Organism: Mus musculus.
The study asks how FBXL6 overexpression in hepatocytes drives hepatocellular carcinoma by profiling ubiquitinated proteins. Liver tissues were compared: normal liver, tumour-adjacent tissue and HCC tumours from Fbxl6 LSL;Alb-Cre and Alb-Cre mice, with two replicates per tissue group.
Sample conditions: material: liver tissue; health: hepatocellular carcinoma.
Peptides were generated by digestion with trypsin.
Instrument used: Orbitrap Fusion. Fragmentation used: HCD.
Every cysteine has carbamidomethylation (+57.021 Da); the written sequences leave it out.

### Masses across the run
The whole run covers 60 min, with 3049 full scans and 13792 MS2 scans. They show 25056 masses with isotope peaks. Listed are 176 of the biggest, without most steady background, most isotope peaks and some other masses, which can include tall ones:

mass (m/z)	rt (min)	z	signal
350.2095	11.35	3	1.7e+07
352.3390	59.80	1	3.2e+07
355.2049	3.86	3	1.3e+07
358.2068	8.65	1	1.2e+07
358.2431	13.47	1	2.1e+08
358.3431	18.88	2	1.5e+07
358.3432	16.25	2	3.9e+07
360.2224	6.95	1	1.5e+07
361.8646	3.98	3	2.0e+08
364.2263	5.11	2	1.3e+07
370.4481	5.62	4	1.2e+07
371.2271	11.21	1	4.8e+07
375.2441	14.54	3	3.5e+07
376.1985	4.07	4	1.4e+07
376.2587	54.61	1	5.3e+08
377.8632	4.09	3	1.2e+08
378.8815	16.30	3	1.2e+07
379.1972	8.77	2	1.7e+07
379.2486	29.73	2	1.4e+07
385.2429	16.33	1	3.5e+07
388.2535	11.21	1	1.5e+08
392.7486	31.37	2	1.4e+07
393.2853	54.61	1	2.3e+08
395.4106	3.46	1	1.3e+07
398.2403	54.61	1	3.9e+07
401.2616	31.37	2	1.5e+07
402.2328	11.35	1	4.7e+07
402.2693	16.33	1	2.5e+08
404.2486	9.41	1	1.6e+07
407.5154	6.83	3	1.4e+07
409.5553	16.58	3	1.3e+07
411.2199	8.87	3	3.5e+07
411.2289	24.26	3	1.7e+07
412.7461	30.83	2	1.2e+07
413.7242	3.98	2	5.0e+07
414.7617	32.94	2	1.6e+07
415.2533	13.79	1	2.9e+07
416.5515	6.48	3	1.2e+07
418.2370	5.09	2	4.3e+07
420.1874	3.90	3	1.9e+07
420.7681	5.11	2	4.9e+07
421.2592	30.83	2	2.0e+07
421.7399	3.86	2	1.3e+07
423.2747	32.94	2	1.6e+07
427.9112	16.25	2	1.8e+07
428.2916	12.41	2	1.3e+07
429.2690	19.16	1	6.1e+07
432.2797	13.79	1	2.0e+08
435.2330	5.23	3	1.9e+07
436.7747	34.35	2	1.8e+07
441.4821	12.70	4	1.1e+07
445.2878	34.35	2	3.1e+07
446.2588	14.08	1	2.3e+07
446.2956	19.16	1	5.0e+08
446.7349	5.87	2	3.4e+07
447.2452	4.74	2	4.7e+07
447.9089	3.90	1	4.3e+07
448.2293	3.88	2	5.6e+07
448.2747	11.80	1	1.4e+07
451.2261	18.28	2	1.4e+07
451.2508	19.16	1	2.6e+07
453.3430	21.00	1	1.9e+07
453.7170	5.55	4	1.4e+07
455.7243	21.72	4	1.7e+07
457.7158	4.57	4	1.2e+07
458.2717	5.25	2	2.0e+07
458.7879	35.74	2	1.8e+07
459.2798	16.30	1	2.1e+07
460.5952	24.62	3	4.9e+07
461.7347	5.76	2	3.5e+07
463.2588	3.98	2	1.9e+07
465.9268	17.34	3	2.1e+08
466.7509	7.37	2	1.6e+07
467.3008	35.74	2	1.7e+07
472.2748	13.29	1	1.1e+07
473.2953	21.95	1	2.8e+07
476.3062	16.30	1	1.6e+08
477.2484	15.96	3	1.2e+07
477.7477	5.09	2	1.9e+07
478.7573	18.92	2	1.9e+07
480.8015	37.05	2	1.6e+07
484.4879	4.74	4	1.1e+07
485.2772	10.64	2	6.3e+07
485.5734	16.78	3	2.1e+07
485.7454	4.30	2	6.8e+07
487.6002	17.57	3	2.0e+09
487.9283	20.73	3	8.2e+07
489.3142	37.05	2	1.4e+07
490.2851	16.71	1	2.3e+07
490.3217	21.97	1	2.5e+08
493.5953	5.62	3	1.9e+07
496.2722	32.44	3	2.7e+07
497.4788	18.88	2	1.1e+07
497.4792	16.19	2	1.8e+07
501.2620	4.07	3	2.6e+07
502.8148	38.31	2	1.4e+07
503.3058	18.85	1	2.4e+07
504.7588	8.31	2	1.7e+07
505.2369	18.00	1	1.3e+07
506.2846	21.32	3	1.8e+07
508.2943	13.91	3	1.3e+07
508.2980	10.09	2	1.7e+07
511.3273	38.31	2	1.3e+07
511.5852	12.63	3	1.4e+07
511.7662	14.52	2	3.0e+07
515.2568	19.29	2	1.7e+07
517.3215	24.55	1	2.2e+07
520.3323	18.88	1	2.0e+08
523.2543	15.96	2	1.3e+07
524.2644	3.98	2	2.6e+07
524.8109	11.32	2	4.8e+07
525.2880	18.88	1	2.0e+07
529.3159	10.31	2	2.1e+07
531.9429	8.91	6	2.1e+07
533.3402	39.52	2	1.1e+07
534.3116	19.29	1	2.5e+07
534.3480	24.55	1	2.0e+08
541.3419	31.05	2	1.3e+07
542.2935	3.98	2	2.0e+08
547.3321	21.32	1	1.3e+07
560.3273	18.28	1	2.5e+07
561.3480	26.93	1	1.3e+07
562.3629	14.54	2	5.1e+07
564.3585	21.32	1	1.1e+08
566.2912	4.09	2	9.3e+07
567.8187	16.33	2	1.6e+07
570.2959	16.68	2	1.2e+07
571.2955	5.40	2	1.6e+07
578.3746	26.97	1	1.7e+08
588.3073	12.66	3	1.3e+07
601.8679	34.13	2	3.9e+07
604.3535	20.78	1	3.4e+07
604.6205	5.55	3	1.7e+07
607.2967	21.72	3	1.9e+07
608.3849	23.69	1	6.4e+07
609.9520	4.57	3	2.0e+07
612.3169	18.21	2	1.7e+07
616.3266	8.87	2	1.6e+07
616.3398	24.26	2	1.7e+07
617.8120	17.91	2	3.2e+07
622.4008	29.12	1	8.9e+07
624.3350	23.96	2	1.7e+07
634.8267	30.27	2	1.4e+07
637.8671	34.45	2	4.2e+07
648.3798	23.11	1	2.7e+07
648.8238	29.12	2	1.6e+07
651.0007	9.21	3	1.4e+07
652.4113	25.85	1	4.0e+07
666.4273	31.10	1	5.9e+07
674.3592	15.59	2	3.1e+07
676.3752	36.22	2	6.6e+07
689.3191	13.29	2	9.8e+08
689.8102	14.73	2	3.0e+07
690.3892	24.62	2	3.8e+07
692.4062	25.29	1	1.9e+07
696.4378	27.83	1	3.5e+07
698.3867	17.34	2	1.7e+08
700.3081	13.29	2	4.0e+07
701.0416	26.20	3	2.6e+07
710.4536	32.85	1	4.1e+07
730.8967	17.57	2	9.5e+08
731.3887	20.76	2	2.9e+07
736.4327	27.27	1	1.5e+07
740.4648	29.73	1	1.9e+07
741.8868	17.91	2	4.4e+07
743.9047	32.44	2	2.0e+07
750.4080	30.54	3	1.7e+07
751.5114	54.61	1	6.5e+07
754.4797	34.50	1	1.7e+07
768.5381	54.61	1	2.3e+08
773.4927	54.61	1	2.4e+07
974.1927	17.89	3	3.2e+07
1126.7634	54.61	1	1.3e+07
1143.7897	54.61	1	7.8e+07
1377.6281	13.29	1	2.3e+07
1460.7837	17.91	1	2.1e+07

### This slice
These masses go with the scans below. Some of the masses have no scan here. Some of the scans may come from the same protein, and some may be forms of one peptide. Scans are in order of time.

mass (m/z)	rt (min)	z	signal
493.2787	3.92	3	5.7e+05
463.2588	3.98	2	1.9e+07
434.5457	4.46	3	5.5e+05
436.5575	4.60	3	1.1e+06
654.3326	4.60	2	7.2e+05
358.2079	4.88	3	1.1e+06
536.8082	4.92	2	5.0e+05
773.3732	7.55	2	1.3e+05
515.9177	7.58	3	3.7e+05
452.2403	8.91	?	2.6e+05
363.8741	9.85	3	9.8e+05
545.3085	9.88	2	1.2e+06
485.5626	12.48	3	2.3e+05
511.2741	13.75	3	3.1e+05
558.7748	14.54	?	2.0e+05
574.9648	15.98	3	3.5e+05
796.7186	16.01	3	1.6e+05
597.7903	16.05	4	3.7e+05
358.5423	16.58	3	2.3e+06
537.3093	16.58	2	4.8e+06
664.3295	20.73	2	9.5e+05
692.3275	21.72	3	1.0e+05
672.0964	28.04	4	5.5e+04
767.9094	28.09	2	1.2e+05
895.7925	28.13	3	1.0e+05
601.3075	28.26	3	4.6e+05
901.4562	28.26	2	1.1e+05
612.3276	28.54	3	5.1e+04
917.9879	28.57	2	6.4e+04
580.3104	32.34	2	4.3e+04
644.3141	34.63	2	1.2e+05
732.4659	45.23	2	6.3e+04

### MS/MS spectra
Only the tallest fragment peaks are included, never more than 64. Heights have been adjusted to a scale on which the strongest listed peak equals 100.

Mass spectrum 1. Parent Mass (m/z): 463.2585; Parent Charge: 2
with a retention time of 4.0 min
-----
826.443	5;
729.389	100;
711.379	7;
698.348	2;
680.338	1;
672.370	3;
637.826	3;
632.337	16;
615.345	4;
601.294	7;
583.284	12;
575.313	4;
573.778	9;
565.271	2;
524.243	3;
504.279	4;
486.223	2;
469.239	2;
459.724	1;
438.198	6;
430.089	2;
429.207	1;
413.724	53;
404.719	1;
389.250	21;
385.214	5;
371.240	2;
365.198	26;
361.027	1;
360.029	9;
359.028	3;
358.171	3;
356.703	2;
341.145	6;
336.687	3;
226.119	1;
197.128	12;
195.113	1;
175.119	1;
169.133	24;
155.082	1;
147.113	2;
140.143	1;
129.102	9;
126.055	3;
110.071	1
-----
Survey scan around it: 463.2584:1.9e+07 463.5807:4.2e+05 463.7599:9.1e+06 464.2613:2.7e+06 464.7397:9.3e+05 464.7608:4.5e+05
Fragment assignments: y1-H2O 129.102; y1 147.113; a2 169.133; b2 197.128; y5^2 365.198; y6-H2O^2 404.719; y6^2 413.724; int(K(+114.04)EP) 469.239; int(PNK(+114.04)E) 583.284; y4 615.345; int(PNK(+114.04)EP) 680.338; y5-H2O 711.379; y5 729.389; y6 826.443
Likeliest peptide: VPNK(+114.04)EPK, probability 65%; else VPNKEPK(+114.04), probability 25%
The doubt is over which residue is modified.

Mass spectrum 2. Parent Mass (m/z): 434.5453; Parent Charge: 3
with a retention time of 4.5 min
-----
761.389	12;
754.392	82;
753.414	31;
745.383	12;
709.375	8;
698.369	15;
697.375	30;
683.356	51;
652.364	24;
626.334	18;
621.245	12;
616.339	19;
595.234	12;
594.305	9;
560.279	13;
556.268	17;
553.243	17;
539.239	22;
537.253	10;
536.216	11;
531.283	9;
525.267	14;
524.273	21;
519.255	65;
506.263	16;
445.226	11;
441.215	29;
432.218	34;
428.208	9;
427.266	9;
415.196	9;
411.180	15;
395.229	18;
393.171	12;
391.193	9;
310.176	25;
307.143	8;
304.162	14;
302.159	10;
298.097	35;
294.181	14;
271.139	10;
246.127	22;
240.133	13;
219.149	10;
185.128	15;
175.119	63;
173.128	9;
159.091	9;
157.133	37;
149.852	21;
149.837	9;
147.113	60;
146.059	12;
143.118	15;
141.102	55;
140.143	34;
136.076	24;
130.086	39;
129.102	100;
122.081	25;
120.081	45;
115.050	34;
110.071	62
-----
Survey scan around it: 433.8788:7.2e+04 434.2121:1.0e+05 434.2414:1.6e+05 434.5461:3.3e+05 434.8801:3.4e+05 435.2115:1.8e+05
Fragment assignments: immonium F 120.081; y1-H2O 129.102; y1-NH3 130.086; y1 147.113; y2 294.181; y3 395.229; y4-H2O 506.263; y4 524.273; y5 652.364
Likeliest peptide: K(+114.04)EM(+15.99)MKETFK, probability 50%; else KEM(+15.99)MK(+114.04)ETFK, probability 30%; else KEMM(+15.99)K(+114.04)ETFK, probability 20%
The doubt is over which residue is modified.

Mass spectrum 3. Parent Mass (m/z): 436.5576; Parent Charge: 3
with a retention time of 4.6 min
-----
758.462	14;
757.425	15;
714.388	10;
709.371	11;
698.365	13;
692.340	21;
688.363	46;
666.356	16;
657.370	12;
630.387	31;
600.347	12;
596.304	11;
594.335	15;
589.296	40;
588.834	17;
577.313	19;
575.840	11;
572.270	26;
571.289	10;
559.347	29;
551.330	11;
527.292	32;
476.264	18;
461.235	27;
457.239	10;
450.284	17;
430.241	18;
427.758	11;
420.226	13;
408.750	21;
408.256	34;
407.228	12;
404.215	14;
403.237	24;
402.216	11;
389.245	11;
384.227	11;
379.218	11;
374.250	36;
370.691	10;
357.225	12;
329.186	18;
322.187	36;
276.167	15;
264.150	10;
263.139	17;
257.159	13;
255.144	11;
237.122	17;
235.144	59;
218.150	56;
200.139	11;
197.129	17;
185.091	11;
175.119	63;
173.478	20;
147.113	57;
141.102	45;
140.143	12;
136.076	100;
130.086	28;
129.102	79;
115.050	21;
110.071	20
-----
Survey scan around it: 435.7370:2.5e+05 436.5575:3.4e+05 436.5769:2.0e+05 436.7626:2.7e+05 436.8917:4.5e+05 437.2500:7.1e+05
Fragment assignments: y1-H2O 129.102; y1-NH3 130.086; immonium Y 136.076; y1 147.113; y2-H2O 200.139; y2 218.150; a2 235.144; b2 263.139; y3-H2O 329.186; y7-NH3^2 457.239; y4 461.235; y5-H2O 571.289; y5-NH3 572.270; y5 589.296; y6 688.363
Likeliest peptide: VYDK(+114.04)VQNEAK, probability 99%

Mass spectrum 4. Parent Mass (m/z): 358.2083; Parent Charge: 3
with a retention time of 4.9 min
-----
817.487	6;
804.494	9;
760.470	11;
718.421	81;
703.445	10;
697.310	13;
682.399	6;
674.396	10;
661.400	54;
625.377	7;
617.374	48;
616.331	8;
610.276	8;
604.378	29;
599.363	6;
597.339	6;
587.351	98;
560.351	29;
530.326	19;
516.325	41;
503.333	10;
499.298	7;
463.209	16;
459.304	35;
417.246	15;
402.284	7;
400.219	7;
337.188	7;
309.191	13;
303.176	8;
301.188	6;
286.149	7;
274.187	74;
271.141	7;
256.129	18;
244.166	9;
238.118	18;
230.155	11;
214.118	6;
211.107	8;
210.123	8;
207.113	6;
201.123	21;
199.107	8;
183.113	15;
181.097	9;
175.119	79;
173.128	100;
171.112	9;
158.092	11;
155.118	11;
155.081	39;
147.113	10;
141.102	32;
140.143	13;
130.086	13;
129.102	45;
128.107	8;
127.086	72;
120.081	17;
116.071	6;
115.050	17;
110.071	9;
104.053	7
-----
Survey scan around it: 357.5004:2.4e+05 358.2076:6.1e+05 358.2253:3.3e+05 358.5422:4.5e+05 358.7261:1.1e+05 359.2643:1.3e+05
Fragment assignments: a2 127.086; b2 155.081; y1-NH3 158.092; y1 175.119; b3-H2O 238.118; b3 256.129; y2 274.187; y4^2 309.191; b4-H2O 337.188; b7^2 400.219; y3-NH3 499.298; y3 516.325; y4-H2O 599.363; y4 617.374; y5 718.421; y6 817.487
Likeliest peptide: GPTVTTK(+114.04)VR, probability 99%

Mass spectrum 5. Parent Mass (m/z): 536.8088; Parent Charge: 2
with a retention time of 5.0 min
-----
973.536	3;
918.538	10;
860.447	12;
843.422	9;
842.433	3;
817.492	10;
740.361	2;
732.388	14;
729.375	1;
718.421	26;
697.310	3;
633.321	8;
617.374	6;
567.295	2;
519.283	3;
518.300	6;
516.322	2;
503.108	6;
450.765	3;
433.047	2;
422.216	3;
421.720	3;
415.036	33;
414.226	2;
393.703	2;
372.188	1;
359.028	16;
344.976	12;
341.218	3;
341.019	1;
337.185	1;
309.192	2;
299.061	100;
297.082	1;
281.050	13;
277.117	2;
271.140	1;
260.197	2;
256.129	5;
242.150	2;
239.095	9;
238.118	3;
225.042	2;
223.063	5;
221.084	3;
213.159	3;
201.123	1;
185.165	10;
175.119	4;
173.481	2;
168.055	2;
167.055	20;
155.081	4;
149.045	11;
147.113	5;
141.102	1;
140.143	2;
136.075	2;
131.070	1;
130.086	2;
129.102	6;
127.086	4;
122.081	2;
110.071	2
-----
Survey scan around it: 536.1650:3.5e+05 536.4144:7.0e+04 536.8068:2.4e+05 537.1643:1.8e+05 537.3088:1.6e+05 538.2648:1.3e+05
Same neutral mass as scan 4, at another charge and at about the same time. The peaks in common include that scan's b2, b3, y1, y3, y4, y4^2, y5 and y6.
Fragment assignments: a2 127.086; b2 155.081; y1 175.119; b3-H2O 238.118; b3 256.129; y4^2 309.192; b4-H2O 337.185; y7-H2O^2 450.765; y3 516.322; y4 617.374; y5 718.421; y6 817.492; y7 918.538
Likeliest peptide: GPTVTTK(+114.04)VR, probability 99%

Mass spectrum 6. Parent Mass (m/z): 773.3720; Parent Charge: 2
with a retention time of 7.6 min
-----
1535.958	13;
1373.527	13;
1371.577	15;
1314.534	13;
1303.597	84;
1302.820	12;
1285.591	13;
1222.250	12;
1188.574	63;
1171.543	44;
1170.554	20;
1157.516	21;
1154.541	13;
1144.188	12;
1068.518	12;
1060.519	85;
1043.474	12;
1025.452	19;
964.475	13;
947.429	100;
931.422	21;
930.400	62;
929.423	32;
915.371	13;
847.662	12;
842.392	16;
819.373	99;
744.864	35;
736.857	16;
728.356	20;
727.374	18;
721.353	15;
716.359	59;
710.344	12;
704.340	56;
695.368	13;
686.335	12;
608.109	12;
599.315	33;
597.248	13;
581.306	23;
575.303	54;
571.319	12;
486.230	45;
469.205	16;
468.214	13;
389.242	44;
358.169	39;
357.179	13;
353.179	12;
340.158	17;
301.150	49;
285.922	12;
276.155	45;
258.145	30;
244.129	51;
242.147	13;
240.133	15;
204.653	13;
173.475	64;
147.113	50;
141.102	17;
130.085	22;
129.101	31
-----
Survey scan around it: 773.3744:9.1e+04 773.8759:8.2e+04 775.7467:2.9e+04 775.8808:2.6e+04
Fragment assignments: y1-H2O 129.101; y1-NH3 130.085; y1 147.113; int(QL) 242.147; y2-H2O 258.145; y2 276.155; b2-H2O 340.158; int(DQL) 357.179; b2 358.169; y3 389.242; b3-H2O 468.214; b3-NH3 469.205; b3 486.230; a4 571.319; y5 575.303; b4-H2O 581.306; b4 599.315; y6-H2O 686.335; y6 704.340; b5-NH3 710.344; b5 727.374; y7 819.373; b6 842.392; y8-H2O 929.423; y8-NH3 930.400; y8 947.429; y9-NH3 1043.474; y9 1060.519; b9 1157.516; y10-H2O 1170.554; y10-NH3 1171.543; y10 1188.574; y11-H2O 1285.591; y11 1303.597
Likeliest peptide: K(+114.04)DQLQDEGELEK, probability 99%

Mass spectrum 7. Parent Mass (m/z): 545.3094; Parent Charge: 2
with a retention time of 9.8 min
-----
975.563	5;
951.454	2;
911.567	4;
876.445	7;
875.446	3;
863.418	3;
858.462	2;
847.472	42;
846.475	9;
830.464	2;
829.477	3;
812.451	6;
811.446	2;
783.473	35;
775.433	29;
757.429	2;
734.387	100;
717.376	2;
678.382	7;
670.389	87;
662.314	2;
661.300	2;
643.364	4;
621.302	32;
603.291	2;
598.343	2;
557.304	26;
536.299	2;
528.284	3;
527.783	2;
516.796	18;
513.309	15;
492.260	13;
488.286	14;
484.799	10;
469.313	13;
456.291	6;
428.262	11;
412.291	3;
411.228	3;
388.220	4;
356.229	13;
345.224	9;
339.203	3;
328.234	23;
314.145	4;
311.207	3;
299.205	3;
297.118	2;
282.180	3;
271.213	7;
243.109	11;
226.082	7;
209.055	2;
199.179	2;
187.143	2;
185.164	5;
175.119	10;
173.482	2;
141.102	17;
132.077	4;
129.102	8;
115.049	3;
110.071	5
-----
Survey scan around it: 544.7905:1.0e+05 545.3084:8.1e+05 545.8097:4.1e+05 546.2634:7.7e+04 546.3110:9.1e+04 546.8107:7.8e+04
Fragment assignments: y1 175.119; a2 328.234; b2-NH3 339.203; y3 345.224; b2 356.229; y4-CH4SO 428.262; b3 469.313; y4 492.260; precursor-CH4SO^2 513.309; precursor-H2O^2 536.299; y5-CH4SO 557.304; y5-H2O 603.291; y5 621.302; y6-CH4SO 670.389; y6 734.387; y7-CH4SO 783.473; y7 847.472
Likeliest peptide: K(+114.04)LLEM(+15.99)GLR, probability 99%
Probable second peptide in the scan: NQAPPGLYTK/2 at m/z 544.79, with b2 243.109; b3 314.145; y6 678.382; y7 775.433; y8 846.475

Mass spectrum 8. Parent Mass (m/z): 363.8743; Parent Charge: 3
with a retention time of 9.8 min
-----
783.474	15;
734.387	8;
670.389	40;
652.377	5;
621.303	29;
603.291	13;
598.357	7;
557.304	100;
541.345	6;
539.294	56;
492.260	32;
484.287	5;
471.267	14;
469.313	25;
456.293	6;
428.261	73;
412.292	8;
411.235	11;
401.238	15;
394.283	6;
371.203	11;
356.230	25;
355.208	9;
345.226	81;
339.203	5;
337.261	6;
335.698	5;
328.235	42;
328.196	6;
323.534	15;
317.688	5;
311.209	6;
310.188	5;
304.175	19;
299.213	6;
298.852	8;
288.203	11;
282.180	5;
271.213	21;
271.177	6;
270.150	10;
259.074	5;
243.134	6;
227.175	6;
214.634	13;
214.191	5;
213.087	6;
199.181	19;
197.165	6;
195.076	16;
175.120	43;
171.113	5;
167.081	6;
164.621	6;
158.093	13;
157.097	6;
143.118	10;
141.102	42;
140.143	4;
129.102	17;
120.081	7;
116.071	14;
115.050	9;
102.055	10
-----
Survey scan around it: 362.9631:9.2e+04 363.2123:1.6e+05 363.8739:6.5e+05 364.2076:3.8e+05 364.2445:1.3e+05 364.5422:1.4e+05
The same neutral mass as scan 7, at another charge and at about the same time. The peaks in common include that scan's b2, b3, y1, y3, y4, y5 and y6.
Fragment assignments: immonium E 102.055; y1-NH3 158.093; y1 175.120; y2-NH3 271.177; y2 288.203; y3-NH3 328.196; a2 328.235; b2-NH3 339.203; y3 345.226; b2 356.230; y4-CH4SO 428.261; b3 469.313; y4 492.260; y5-CH4SO 557.304; b4 598.357; y5-H2O 603.291; y5 621.303; y6-CH4SO 670.389; y6 734.387; y7-CH4SO 783.474
Likeliest peptide: K(+114.04)LLEM(+15.99)GLR, probability 99%

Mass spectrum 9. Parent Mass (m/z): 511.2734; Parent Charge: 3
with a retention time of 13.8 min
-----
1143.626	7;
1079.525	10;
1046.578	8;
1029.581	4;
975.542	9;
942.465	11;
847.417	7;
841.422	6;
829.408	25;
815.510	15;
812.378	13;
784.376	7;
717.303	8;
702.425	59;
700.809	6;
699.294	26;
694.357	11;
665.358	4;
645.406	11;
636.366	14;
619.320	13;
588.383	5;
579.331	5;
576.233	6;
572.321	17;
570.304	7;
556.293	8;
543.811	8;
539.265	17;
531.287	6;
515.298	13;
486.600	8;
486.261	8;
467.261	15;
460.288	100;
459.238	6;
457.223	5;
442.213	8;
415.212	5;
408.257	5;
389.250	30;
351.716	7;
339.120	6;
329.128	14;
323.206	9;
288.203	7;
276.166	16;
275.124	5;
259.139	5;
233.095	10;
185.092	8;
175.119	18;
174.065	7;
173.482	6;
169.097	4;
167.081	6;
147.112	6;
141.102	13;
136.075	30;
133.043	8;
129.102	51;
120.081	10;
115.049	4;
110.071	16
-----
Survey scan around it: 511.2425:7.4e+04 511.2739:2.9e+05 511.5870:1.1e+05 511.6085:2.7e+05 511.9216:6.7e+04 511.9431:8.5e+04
Fragment assignments: immonium C(cam) 133.043; int(PA-CO) 141.102; int(PA) 169.097; y1 175.119; a2 233.095; y2-NH3 259.139; y2 276.166; int(PAC) 329.128; y5^2 351.716; y3 389.250; y6^2 408.257; int(PACI) 442.213; int(KPAC) 457.223; y4 460.288; b5-H2O 539.265; y9^2 572.321; y10^2 636.366; b6-H2O 699.294; y5 702.425; b6 717.303; b7-H2O 812.378; y6 815.510; y7 975.542; y8 1046.578; y9 1143.626
Likeliest peptide: EMKPACIK(+114.04)ALTR, probability 99%

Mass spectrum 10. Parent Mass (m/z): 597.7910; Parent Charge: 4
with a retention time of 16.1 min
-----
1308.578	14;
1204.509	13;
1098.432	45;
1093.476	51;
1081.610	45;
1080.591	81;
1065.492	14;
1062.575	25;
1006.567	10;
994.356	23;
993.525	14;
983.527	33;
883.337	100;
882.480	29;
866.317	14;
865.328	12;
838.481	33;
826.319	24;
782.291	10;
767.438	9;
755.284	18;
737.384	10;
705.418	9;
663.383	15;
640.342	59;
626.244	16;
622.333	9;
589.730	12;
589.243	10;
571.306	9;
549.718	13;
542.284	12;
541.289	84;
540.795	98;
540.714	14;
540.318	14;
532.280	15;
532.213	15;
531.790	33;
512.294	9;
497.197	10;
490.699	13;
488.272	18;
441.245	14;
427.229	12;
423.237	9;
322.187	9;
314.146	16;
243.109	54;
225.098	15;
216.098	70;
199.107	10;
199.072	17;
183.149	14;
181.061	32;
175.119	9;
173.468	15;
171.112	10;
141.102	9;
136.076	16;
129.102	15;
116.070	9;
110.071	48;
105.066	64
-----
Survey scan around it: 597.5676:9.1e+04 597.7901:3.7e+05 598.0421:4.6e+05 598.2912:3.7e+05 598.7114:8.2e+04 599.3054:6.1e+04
Fragment assignments: immonium H 110.071; int(PT-CO) 171.112; b2-NH3 199.072; int(PT) 199.107; b2 216.098; y2-H2O 225.098; y2 243.109; y3 314.146; int(LAH) 322.187; int(PTK(+114.04)-H2O) 423.237; y4 427.229; int(PTK(+114.04)) 441.245; int(TEEH) 497.197; y9-H2O^2 531.790; y9-NH3^2 532.280; int(PTK(+114.04)V) 540.318; b10-H2O^2 540.714; y9^2 540.795; b10^2 549.718; b11-H2O^2 589.243; b11-NH3^2 589.730; y6-H2O 622.333; y6 640.342; int(PTK(+114.04)VNL) 767.438; y7 882.480; y8 983.527; y9-H2O 1062.575; y9 1080.591; b10 1098.432; b12 1308.578
Likeliest peptide: SQTEEHEEAGPLPTK(+114.04)VNLAHS, probability 90%

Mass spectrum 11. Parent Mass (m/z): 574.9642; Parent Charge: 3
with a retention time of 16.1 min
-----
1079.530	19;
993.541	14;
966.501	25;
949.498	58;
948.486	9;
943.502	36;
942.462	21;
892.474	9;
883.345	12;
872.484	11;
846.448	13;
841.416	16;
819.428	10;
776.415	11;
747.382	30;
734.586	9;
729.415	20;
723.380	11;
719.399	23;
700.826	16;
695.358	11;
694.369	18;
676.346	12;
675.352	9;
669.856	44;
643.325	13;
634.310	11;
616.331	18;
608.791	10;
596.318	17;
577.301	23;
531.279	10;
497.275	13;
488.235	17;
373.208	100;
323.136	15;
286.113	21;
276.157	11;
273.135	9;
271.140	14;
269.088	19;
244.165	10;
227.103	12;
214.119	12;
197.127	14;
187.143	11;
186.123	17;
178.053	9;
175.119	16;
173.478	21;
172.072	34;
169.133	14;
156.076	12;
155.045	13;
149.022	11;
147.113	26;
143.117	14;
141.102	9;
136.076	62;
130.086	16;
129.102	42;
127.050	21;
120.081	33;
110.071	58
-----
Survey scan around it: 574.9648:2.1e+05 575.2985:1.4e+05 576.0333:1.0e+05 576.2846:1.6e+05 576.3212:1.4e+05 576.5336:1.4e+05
Fragment assignments: immonium F 120.081; y1-H2O 129.102; y1-NH3 130.086; immonium Y 136.076; y1 147.113; b2-NH3 155.045; b2 172.072; int(NV-CO) 186.123; int(NV) 214.119; int(PE) 227.103; b3-NH3 269.088; y2 276.157; b3 286.113; y3 373.208; y4 488.235; y9^2 596.318; y5 616.331; y10^2 669.856; y6 729.415; y12^2 776.415; y7 892.474; y8 949.498
Likeliest peptide: GNNVFK(+114.04)GYLKDPEK, probability 99%

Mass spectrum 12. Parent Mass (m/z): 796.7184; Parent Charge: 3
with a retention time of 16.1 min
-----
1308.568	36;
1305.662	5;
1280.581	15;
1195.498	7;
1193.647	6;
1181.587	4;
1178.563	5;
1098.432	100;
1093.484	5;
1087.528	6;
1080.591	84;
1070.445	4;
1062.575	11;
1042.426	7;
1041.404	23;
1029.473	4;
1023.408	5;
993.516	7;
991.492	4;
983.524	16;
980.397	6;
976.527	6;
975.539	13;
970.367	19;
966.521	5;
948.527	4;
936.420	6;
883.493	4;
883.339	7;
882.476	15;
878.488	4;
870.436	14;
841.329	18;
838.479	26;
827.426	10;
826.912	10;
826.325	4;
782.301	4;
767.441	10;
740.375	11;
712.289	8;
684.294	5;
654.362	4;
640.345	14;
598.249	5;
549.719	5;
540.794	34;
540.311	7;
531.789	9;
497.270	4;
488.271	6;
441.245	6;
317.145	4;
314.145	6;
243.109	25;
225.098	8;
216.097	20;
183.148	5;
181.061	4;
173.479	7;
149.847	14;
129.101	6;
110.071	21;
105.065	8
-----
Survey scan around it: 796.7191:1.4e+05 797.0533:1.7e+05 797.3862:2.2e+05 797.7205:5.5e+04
Same neutral mass as scan 10, in a different charge state and at about the same time. The peaks in common include scan 10's b12, y2, y3, y6, y7, y8, y9 and y9^2.
Fragment assignments: immonium H 110.071; b2 216.097; y2-H2O 225.098; y2 243.109; y3 314.145; b3 317.145; int(PTK(+114.04)) 441.245; y9-H2O^2 531.789; int(PTK(+114.04)V) 540.311; y9^2 540.794; b10^2 549.719; b11^2 598.249; y6 640.345; a6 684.294; b6 712.289; int(PTK(+114.04)VNL) 767.441; b7 841.329; y7 882.476; b8 970.367; y8 983.524; b9-H2O 1023.408; b9 1041.404; y9-H2O 1062.575; y9 1080.591; b10 1098.432; y10 1193.647; b11 1195.498; a12 1280.581; b12 1308.568
Likeliest peptide: SQTEEHEEAGPLPTK(+114.04)VNLAHS, probability 99%

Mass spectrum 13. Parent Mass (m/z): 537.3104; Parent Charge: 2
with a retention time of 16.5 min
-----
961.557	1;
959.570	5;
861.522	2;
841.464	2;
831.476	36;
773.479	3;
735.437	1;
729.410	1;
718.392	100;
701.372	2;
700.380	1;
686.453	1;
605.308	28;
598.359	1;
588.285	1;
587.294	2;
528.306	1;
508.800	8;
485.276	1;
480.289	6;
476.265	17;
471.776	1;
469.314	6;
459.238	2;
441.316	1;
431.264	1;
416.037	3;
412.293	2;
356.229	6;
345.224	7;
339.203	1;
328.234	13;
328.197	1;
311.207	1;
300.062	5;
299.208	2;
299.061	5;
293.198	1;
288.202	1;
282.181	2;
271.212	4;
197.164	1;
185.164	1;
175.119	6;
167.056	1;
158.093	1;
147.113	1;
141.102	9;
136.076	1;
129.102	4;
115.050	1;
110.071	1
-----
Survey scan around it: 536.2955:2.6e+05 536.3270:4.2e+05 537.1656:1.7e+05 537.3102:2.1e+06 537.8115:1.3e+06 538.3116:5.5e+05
Relative to scan 8, this peptide measures about 15.99 Da lighter. Shared peaks include scan 8's b2, b3, b4, y1, y2 and y3. Moved by the same mass: scan 8's y4 to 476.265, y5 to 605.308, y6 to 718.392.
Fragment assignments: y1-NH3 158.093; y1 175.119; y2 288.202; y3-NH3 328.197; a2 328.234; b2-NH3 339.203; y3 345.224; b2 356.229; a3 441.316; y4-NH3 459.238; b3 469.314; y4 476.265; precursor-H2O^2 528.306; y5-H2O 587.294; y5-NH3 588.285; b4 598.359; y5 605.308; y6-H2O 700.380; y6-NH3 701.372; y6 718.392; y7 831.476
Likeliest peptide: K(+114.04)LLEMGLR, probability 99%

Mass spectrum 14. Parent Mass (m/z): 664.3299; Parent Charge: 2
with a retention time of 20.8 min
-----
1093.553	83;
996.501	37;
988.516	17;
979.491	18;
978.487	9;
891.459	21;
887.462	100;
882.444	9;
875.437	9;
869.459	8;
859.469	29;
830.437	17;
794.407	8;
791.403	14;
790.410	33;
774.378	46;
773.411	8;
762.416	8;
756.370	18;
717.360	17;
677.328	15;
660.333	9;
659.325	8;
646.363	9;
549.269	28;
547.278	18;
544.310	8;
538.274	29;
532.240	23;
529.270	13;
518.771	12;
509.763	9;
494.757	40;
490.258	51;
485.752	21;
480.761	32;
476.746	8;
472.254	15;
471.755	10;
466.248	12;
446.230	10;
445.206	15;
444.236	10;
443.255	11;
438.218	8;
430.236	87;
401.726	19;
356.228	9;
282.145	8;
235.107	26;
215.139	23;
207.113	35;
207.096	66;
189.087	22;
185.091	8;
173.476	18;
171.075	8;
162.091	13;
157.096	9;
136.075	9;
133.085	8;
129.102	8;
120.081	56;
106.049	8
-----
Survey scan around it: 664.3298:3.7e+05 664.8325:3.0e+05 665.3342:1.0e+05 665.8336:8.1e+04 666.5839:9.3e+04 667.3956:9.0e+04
Fragment assignments: y1 106.049; immonium F 120.081; immonium Y 136.075; y2-H2O 189.087; y2 207.096; a2 207.113; b2 235.107; int(SPP) 282.145; int(PPSY) 445.206; int(PPSYS) 532.240; y9-H2O^2 538.274; y4-H2O 544.310; y9^2 547.278; int(PSYSK(+114.04)) 677.328; int(PPSYSK(+114.04)) 774.378; int(PSYSK(+114.04)L) 790.410; y6-H2O 794.407; y8-H2O 978.487; y8 996.501; y9 1093.553
Likeliest peptide: FSPPSYSK(+114.04)LTS, probability 90%

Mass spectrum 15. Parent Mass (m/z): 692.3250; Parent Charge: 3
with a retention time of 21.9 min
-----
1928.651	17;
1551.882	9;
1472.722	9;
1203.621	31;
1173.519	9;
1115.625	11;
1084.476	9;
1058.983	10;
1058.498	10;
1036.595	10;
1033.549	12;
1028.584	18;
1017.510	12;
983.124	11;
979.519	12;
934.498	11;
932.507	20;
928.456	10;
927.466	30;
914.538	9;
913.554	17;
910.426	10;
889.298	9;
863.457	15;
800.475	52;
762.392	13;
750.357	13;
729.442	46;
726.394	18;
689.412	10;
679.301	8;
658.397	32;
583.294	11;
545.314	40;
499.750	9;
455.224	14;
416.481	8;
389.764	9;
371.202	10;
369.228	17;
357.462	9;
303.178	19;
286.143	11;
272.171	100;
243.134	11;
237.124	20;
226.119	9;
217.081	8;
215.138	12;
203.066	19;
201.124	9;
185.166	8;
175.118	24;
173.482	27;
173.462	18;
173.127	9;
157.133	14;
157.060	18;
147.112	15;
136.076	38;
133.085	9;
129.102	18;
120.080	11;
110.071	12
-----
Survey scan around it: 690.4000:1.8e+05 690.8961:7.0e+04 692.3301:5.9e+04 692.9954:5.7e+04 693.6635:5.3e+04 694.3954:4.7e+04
Fragment assignments: immonium Y 136.076; y1 175.118; b2 203.066; y2 303.178; y3 545.314; y4 658.397; y5 729.442; y6 800.475; y7 913.554; y16-NH3^2 928.456; y8 1028.584; y9 1115.625
Likeliest peptide: SDGGYTYDTSDLAAIK(+114.04)QR, probability 99%

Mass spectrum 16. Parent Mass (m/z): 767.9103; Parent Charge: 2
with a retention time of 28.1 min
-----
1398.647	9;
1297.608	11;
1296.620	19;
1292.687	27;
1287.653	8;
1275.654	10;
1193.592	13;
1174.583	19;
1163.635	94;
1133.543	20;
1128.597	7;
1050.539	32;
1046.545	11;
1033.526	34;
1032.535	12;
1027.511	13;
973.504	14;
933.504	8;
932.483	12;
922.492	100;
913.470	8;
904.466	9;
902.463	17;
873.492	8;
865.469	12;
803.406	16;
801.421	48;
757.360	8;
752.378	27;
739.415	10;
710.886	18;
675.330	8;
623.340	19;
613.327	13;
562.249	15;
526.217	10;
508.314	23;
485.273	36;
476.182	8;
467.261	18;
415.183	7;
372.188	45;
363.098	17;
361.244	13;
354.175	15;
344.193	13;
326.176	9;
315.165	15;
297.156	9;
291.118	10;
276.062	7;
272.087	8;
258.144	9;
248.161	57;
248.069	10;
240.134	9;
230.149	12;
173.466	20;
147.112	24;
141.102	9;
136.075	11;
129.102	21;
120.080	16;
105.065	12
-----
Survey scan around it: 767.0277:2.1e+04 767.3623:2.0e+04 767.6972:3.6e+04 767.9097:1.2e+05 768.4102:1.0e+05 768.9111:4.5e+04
Fragment assignments: y1-H2O 129.102; y1 147.112; y2-H2O 230.149; y2 248.161; y3 361.244; b3-H2O 467.261; b3 485.273; y8-NH3 904.466; y9-H2O 1032.535; y9-NH3 1033.526; y9 1050.539; b9 1174.583; y10-NH3 1275.654; b10 1287.653; y10 1292.687
Likeliest peptide: LEK(+114.04)EAM(+15.99)KDVITK, probability 75%

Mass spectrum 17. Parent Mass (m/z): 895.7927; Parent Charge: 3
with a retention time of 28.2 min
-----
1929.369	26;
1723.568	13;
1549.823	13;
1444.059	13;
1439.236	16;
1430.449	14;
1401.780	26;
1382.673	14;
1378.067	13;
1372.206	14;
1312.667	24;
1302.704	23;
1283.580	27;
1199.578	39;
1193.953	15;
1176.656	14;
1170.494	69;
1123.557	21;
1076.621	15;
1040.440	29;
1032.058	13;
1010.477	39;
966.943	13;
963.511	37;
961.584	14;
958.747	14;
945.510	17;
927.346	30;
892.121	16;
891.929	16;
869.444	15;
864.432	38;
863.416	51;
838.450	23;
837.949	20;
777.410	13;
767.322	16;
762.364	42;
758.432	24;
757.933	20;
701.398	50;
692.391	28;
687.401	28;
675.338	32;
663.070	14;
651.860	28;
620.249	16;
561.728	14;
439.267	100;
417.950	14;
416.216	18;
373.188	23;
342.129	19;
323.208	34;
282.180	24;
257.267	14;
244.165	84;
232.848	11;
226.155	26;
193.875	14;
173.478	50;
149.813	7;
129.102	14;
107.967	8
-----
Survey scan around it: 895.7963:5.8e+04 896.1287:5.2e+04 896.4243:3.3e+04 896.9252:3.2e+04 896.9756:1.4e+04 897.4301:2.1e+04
Fragment assignments: y1-H2O 129.102; y2-H2O 226.155; y2 244.165; int(PPK) 323.208; int(PED) 342.129; int(VIC) 373.188; y4 416.216; b3 439.267; b11^2 651.860; y7 675.338; b12-H2O^2 692.391; b12^2 701.398; b13^2 757.933; b13^2 13C 758.432; y8 762.364; b14^2 837.949; b14^2 13C 838.450; y9 863.416; y10 1010.477; y21^2 1123.557; y11 1170.494; y12 1283.580; b11 1302.704; y13 1382.673; b12 1401.780
Likeliest peptide: K(+114.04)PVPPKPEDLSVICFTSGTTGDPK isolated at M+1, probability 90%

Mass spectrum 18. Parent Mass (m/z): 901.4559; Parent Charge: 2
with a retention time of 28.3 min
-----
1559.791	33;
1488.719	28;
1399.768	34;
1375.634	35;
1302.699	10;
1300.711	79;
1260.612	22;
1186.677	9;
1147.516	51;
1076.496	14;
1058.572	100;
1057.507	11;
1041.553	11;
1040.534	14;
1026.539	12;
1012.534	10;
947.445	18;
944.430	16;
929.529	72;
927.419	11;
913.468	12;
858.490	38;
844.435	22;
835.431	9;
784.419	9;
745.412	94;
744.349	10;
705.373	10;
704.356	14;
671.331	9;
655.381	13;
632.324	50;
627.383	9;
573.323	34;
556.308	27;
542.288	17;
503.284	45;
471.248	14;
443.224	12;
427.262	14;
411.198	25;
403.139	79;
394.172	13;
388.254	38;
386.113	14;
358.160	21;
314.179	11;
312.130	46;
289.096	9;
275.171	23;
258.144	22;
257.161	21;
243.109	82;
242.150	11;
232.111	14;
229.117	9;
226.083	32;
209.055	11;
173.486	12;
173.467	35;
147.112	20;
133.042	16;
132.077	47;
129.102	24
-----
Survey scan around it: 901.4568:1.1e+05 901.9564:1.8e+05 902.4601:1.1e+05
Fragment assignments: y1-H2O 129.102; immonium C(cam) 133.042; y1 147.112; b2-NH3 226.083; int(DL) 229.117; int(LQ) 242.150; b2 243.109; y2-H2O 257.161; y2-NH3 258.144; y2 275.171; int(QC) 289.096; int(LED) 358.160; b3-NH3 386.113; y3 388.254; b3 403.139; int(K(+114.04)EA) 443.224; y4 503.284; int(VK(+114.04)EA) 542.288; int(K(+114.04)EAI) 556.308; y5 632.324; b5 744.349; y6 745.412; y13-H2O^2 835.431; y13^2 844.435; y7 858.490; y8 929.529; b7 944.430; y9-NH3 1041.553; b8 1057.507; y9 1058.572; y10 1300.711; y11 1399.768; y12 1559.791
Likeliest peptide: NQCVK(+114.04)EAILEDLQK, probability 99%

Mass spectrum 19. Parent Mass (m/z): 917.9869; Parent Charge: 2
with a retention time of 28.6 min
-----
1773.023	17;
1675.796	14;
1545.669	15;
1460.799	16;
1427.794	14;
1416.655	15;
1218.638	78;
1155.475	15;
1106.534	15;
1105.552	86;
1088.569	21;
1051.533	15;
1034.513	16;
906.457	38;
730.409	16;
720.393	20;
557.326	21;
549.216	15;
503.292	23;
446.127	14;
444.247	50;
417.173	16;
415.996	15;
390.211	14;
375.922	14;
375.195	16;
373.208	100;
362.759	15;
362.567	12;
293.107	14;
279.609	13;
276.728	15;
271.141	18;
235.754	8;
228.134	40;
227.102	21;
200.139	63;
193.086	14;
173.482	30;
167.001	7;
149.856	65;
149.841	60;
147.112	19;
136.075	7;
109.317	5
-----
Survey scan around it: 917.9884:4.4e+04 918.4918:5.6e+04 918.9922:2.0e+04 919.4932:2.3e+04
Fragment assignments: immonium Y 136.075; y1 147.112; a2 200.139; int(PE) 227.102; b2 228.134; y3 373.208; int(FK(+114.04)) 390.211; y4 444.247; y5 557.326; y6 720.393; y8 906.457; y9 1034.513; y10 1105.552; y11 1218.638
Likeliest peptide: NIFK(+114.04)LAQGEYIAPEK, probability 99%

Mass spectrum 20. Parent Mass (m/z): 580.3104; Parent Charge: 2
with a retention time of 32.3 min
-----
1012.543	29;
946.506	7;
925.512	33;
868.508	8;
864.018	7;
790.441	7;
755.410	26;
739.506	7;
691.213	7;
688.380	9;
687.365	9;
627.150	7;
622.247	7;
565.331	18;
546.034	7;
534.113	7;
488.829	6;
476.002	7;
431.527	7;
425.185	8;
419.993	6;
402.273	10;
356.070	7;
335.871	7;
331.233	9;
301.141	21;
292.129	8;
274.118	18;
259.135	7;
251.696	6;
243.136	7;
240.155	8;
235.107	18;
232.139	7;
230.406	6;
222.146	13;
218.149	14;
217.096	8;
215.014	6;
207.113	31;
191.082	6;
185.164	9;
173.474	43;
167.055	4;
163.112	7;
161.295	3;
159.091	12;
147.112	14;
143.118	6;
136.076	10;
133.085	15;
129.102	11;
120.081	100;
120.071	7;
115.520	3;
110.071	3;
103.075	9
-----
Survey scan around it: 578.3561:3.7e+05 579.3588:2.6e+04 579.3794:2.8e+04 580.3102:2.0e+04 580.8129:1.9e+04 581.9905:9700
Fragment assignments: immonium F 120.081; y1-H2O 129.102; immonium Y 136.076; y1 147.112; immonium W 159.091; a2 207.113; b2-H2O 217.096; y2 218.149; b2 235.107; b3-H2O 274.118; b3 292.129; y3 331.233; y4 402.273; y5 565.331; y6 755.410; y8 925.512; y9 1012.543
Likeliest peptide: FSGLW(+3.99)YAIAK, probability 90%

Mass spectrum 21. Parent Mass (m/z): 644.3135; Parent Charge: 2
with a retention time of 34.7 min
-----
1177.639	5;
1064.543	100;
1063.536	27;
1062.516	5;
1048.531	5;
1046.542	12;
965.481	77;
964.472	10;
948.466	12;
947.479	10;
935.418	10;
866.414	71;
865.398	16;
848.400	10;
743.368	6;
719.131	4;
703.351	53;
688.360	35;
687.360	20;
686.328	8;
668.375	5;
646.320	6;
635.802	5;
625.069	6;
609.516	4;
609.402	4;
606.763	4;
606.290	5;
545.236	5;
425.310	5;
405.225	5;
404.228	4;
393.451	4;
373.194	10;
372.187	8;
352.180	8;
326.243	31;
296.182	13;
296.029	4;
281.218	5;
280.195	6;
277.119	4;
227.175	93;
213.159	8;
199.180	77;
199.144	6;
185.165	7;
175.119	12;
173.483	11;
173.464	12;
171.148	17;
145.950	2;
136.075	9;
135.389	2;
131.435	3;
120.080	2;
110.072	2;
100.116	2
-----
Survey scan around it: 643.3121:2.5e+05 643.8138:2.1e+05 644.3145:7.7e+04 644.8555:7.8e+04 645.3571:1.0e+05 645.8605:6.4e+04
Fragment assignments: none made
Likeliest peptide: unknown

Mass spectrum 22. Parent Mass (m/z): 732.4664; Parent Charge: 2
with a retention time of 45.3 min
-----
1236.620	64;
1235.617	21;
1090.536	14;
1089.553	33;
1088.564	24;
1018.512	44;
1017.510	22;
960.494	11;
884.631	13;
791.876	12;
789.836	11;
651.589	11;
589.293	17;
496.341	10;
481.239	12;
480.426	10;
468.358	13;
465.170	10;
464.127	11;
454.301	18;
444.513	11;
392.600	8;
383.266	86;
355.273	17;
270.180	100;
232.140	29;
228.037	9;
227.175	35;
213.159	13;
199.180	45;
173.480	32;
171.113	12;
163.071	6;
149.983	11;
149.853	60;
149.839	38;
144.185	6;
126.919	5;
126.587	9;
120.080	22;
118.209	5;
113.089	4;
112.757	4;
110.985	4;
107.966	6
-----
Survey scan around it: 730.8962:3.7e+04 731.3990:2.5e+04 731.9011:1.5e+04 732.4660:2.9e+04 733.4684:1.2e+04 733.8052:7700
Fragment assignments: none made
Likeliest peptide: not identified

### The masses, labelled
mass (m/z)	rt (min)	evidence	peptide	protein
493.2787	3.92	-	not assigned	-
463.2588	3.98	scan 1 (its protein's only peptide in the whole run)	VPNK(+114.04)EPK (site uncertain)	Tet1 (rests on one peptide)
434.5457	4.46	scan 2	K(+114.04)EM(+15.99)MKETFK (site uncertain)	Dcakd
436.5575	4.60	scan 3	VYDK(+114.04)VQNEAK	Acsl5
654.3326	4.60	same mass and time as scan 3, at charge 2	VYDK(+114.04)VQNEAK	Acsl5
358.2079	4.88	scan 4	GPTVTTK(+114.04)VR	Atp9a
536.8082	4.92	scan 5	GPTVTTK(+114.04)VR	Atp9a
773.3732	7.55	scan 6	K(+114.04)DQLQDEGELEK	Cyp4a10
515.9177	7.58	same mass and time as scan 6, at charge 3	K(+114.04)DQLQDEGELEK	Cyp4a10
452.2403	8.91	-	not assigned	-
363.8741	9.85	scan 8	K(+114.04)LLEM(+15.99)GLR	Naprt
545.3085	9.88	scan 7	K(+114.04)LLEM(+15.99)GLR	Naprt
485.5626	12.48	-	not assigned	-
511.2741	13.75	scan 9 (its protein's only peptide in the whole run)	EMKPACIK(+114.04)ALTR	Rhot1 (rests on one peptide)
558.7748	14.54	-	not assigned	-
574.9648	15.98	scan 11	GNNVFK(+114.04)GYLKDPEK	Acsl5
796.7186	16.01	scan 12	SQTEEHEEAGPLPTK(+114.04)VNLAHS	Tmem59
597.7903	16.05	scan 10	SQTEEHEEAGPLPTK(+114.04)VNLAHS	Tmem59
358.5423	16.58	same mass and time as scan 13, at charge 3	K(+114.04)LLEMGLR	Naprt
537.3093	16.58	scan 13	K(+114.04)LLEMGLR	Naprt
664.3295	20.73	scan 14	FSPPSYSK(+114.04)LTS	Atp9a
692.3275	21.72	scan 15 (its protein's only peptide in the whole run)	SDGGYTYDTSDLAAIK(+114.04)QR	Rars1 (rests on one peptide)
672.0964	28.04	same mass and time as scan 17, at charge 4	K(+114.04)PVPPKPEDLSVICFTSGTTGDPK isolated at M+1	Acsl5
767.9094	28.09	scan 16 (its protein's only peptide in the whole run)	LEK(+114.04)EAM(+15.99)KDVITK (uncertain)	Ccdc91, if the peptide is right (rests on one peptide)
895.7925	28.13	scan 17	K(+114.04)PVPPKPEDLSVICFTSGTTGDPK isolated at M+1	Acsl5
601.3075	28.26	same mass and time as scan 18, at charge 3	NQCVK(+114.04)EAILEDLQK	Acsl5
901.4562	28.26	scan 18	NQCVK(+114.04)EAILEDLQK	Acsl5
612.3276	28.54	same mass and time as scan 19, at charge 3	NIFK(+114.04)LAQGEYIAPEK	Acsl5
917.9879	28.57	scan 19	NIFK(+114.04)LAQGEYIAPEK	Acsl5
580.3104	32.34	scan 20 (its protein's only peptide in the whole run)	FSGLW(+3.99)YAIAK	Rbp4 (rests on one peptide)
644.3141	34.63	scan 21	not assigned	-
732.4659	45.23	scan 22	not assigned	-

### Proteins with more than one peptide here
- Scans 3, 11, 17, 18 and 19: 5 peptides of Long-chain-fatty-acid--CoA ligase 5 (Acsl5, Q8JZR0). These scans cover residues 246-269, 358-367, 497-510, 543-557 and 612-625 of its 683 residues.
- Scans 4, 5 and 14: 2 peptides of Probable phospholipid-transporting ATPase IIA (Atp9a, O70228). These scans cover residues 441-449 and 1037-1047 of its 1047 residues.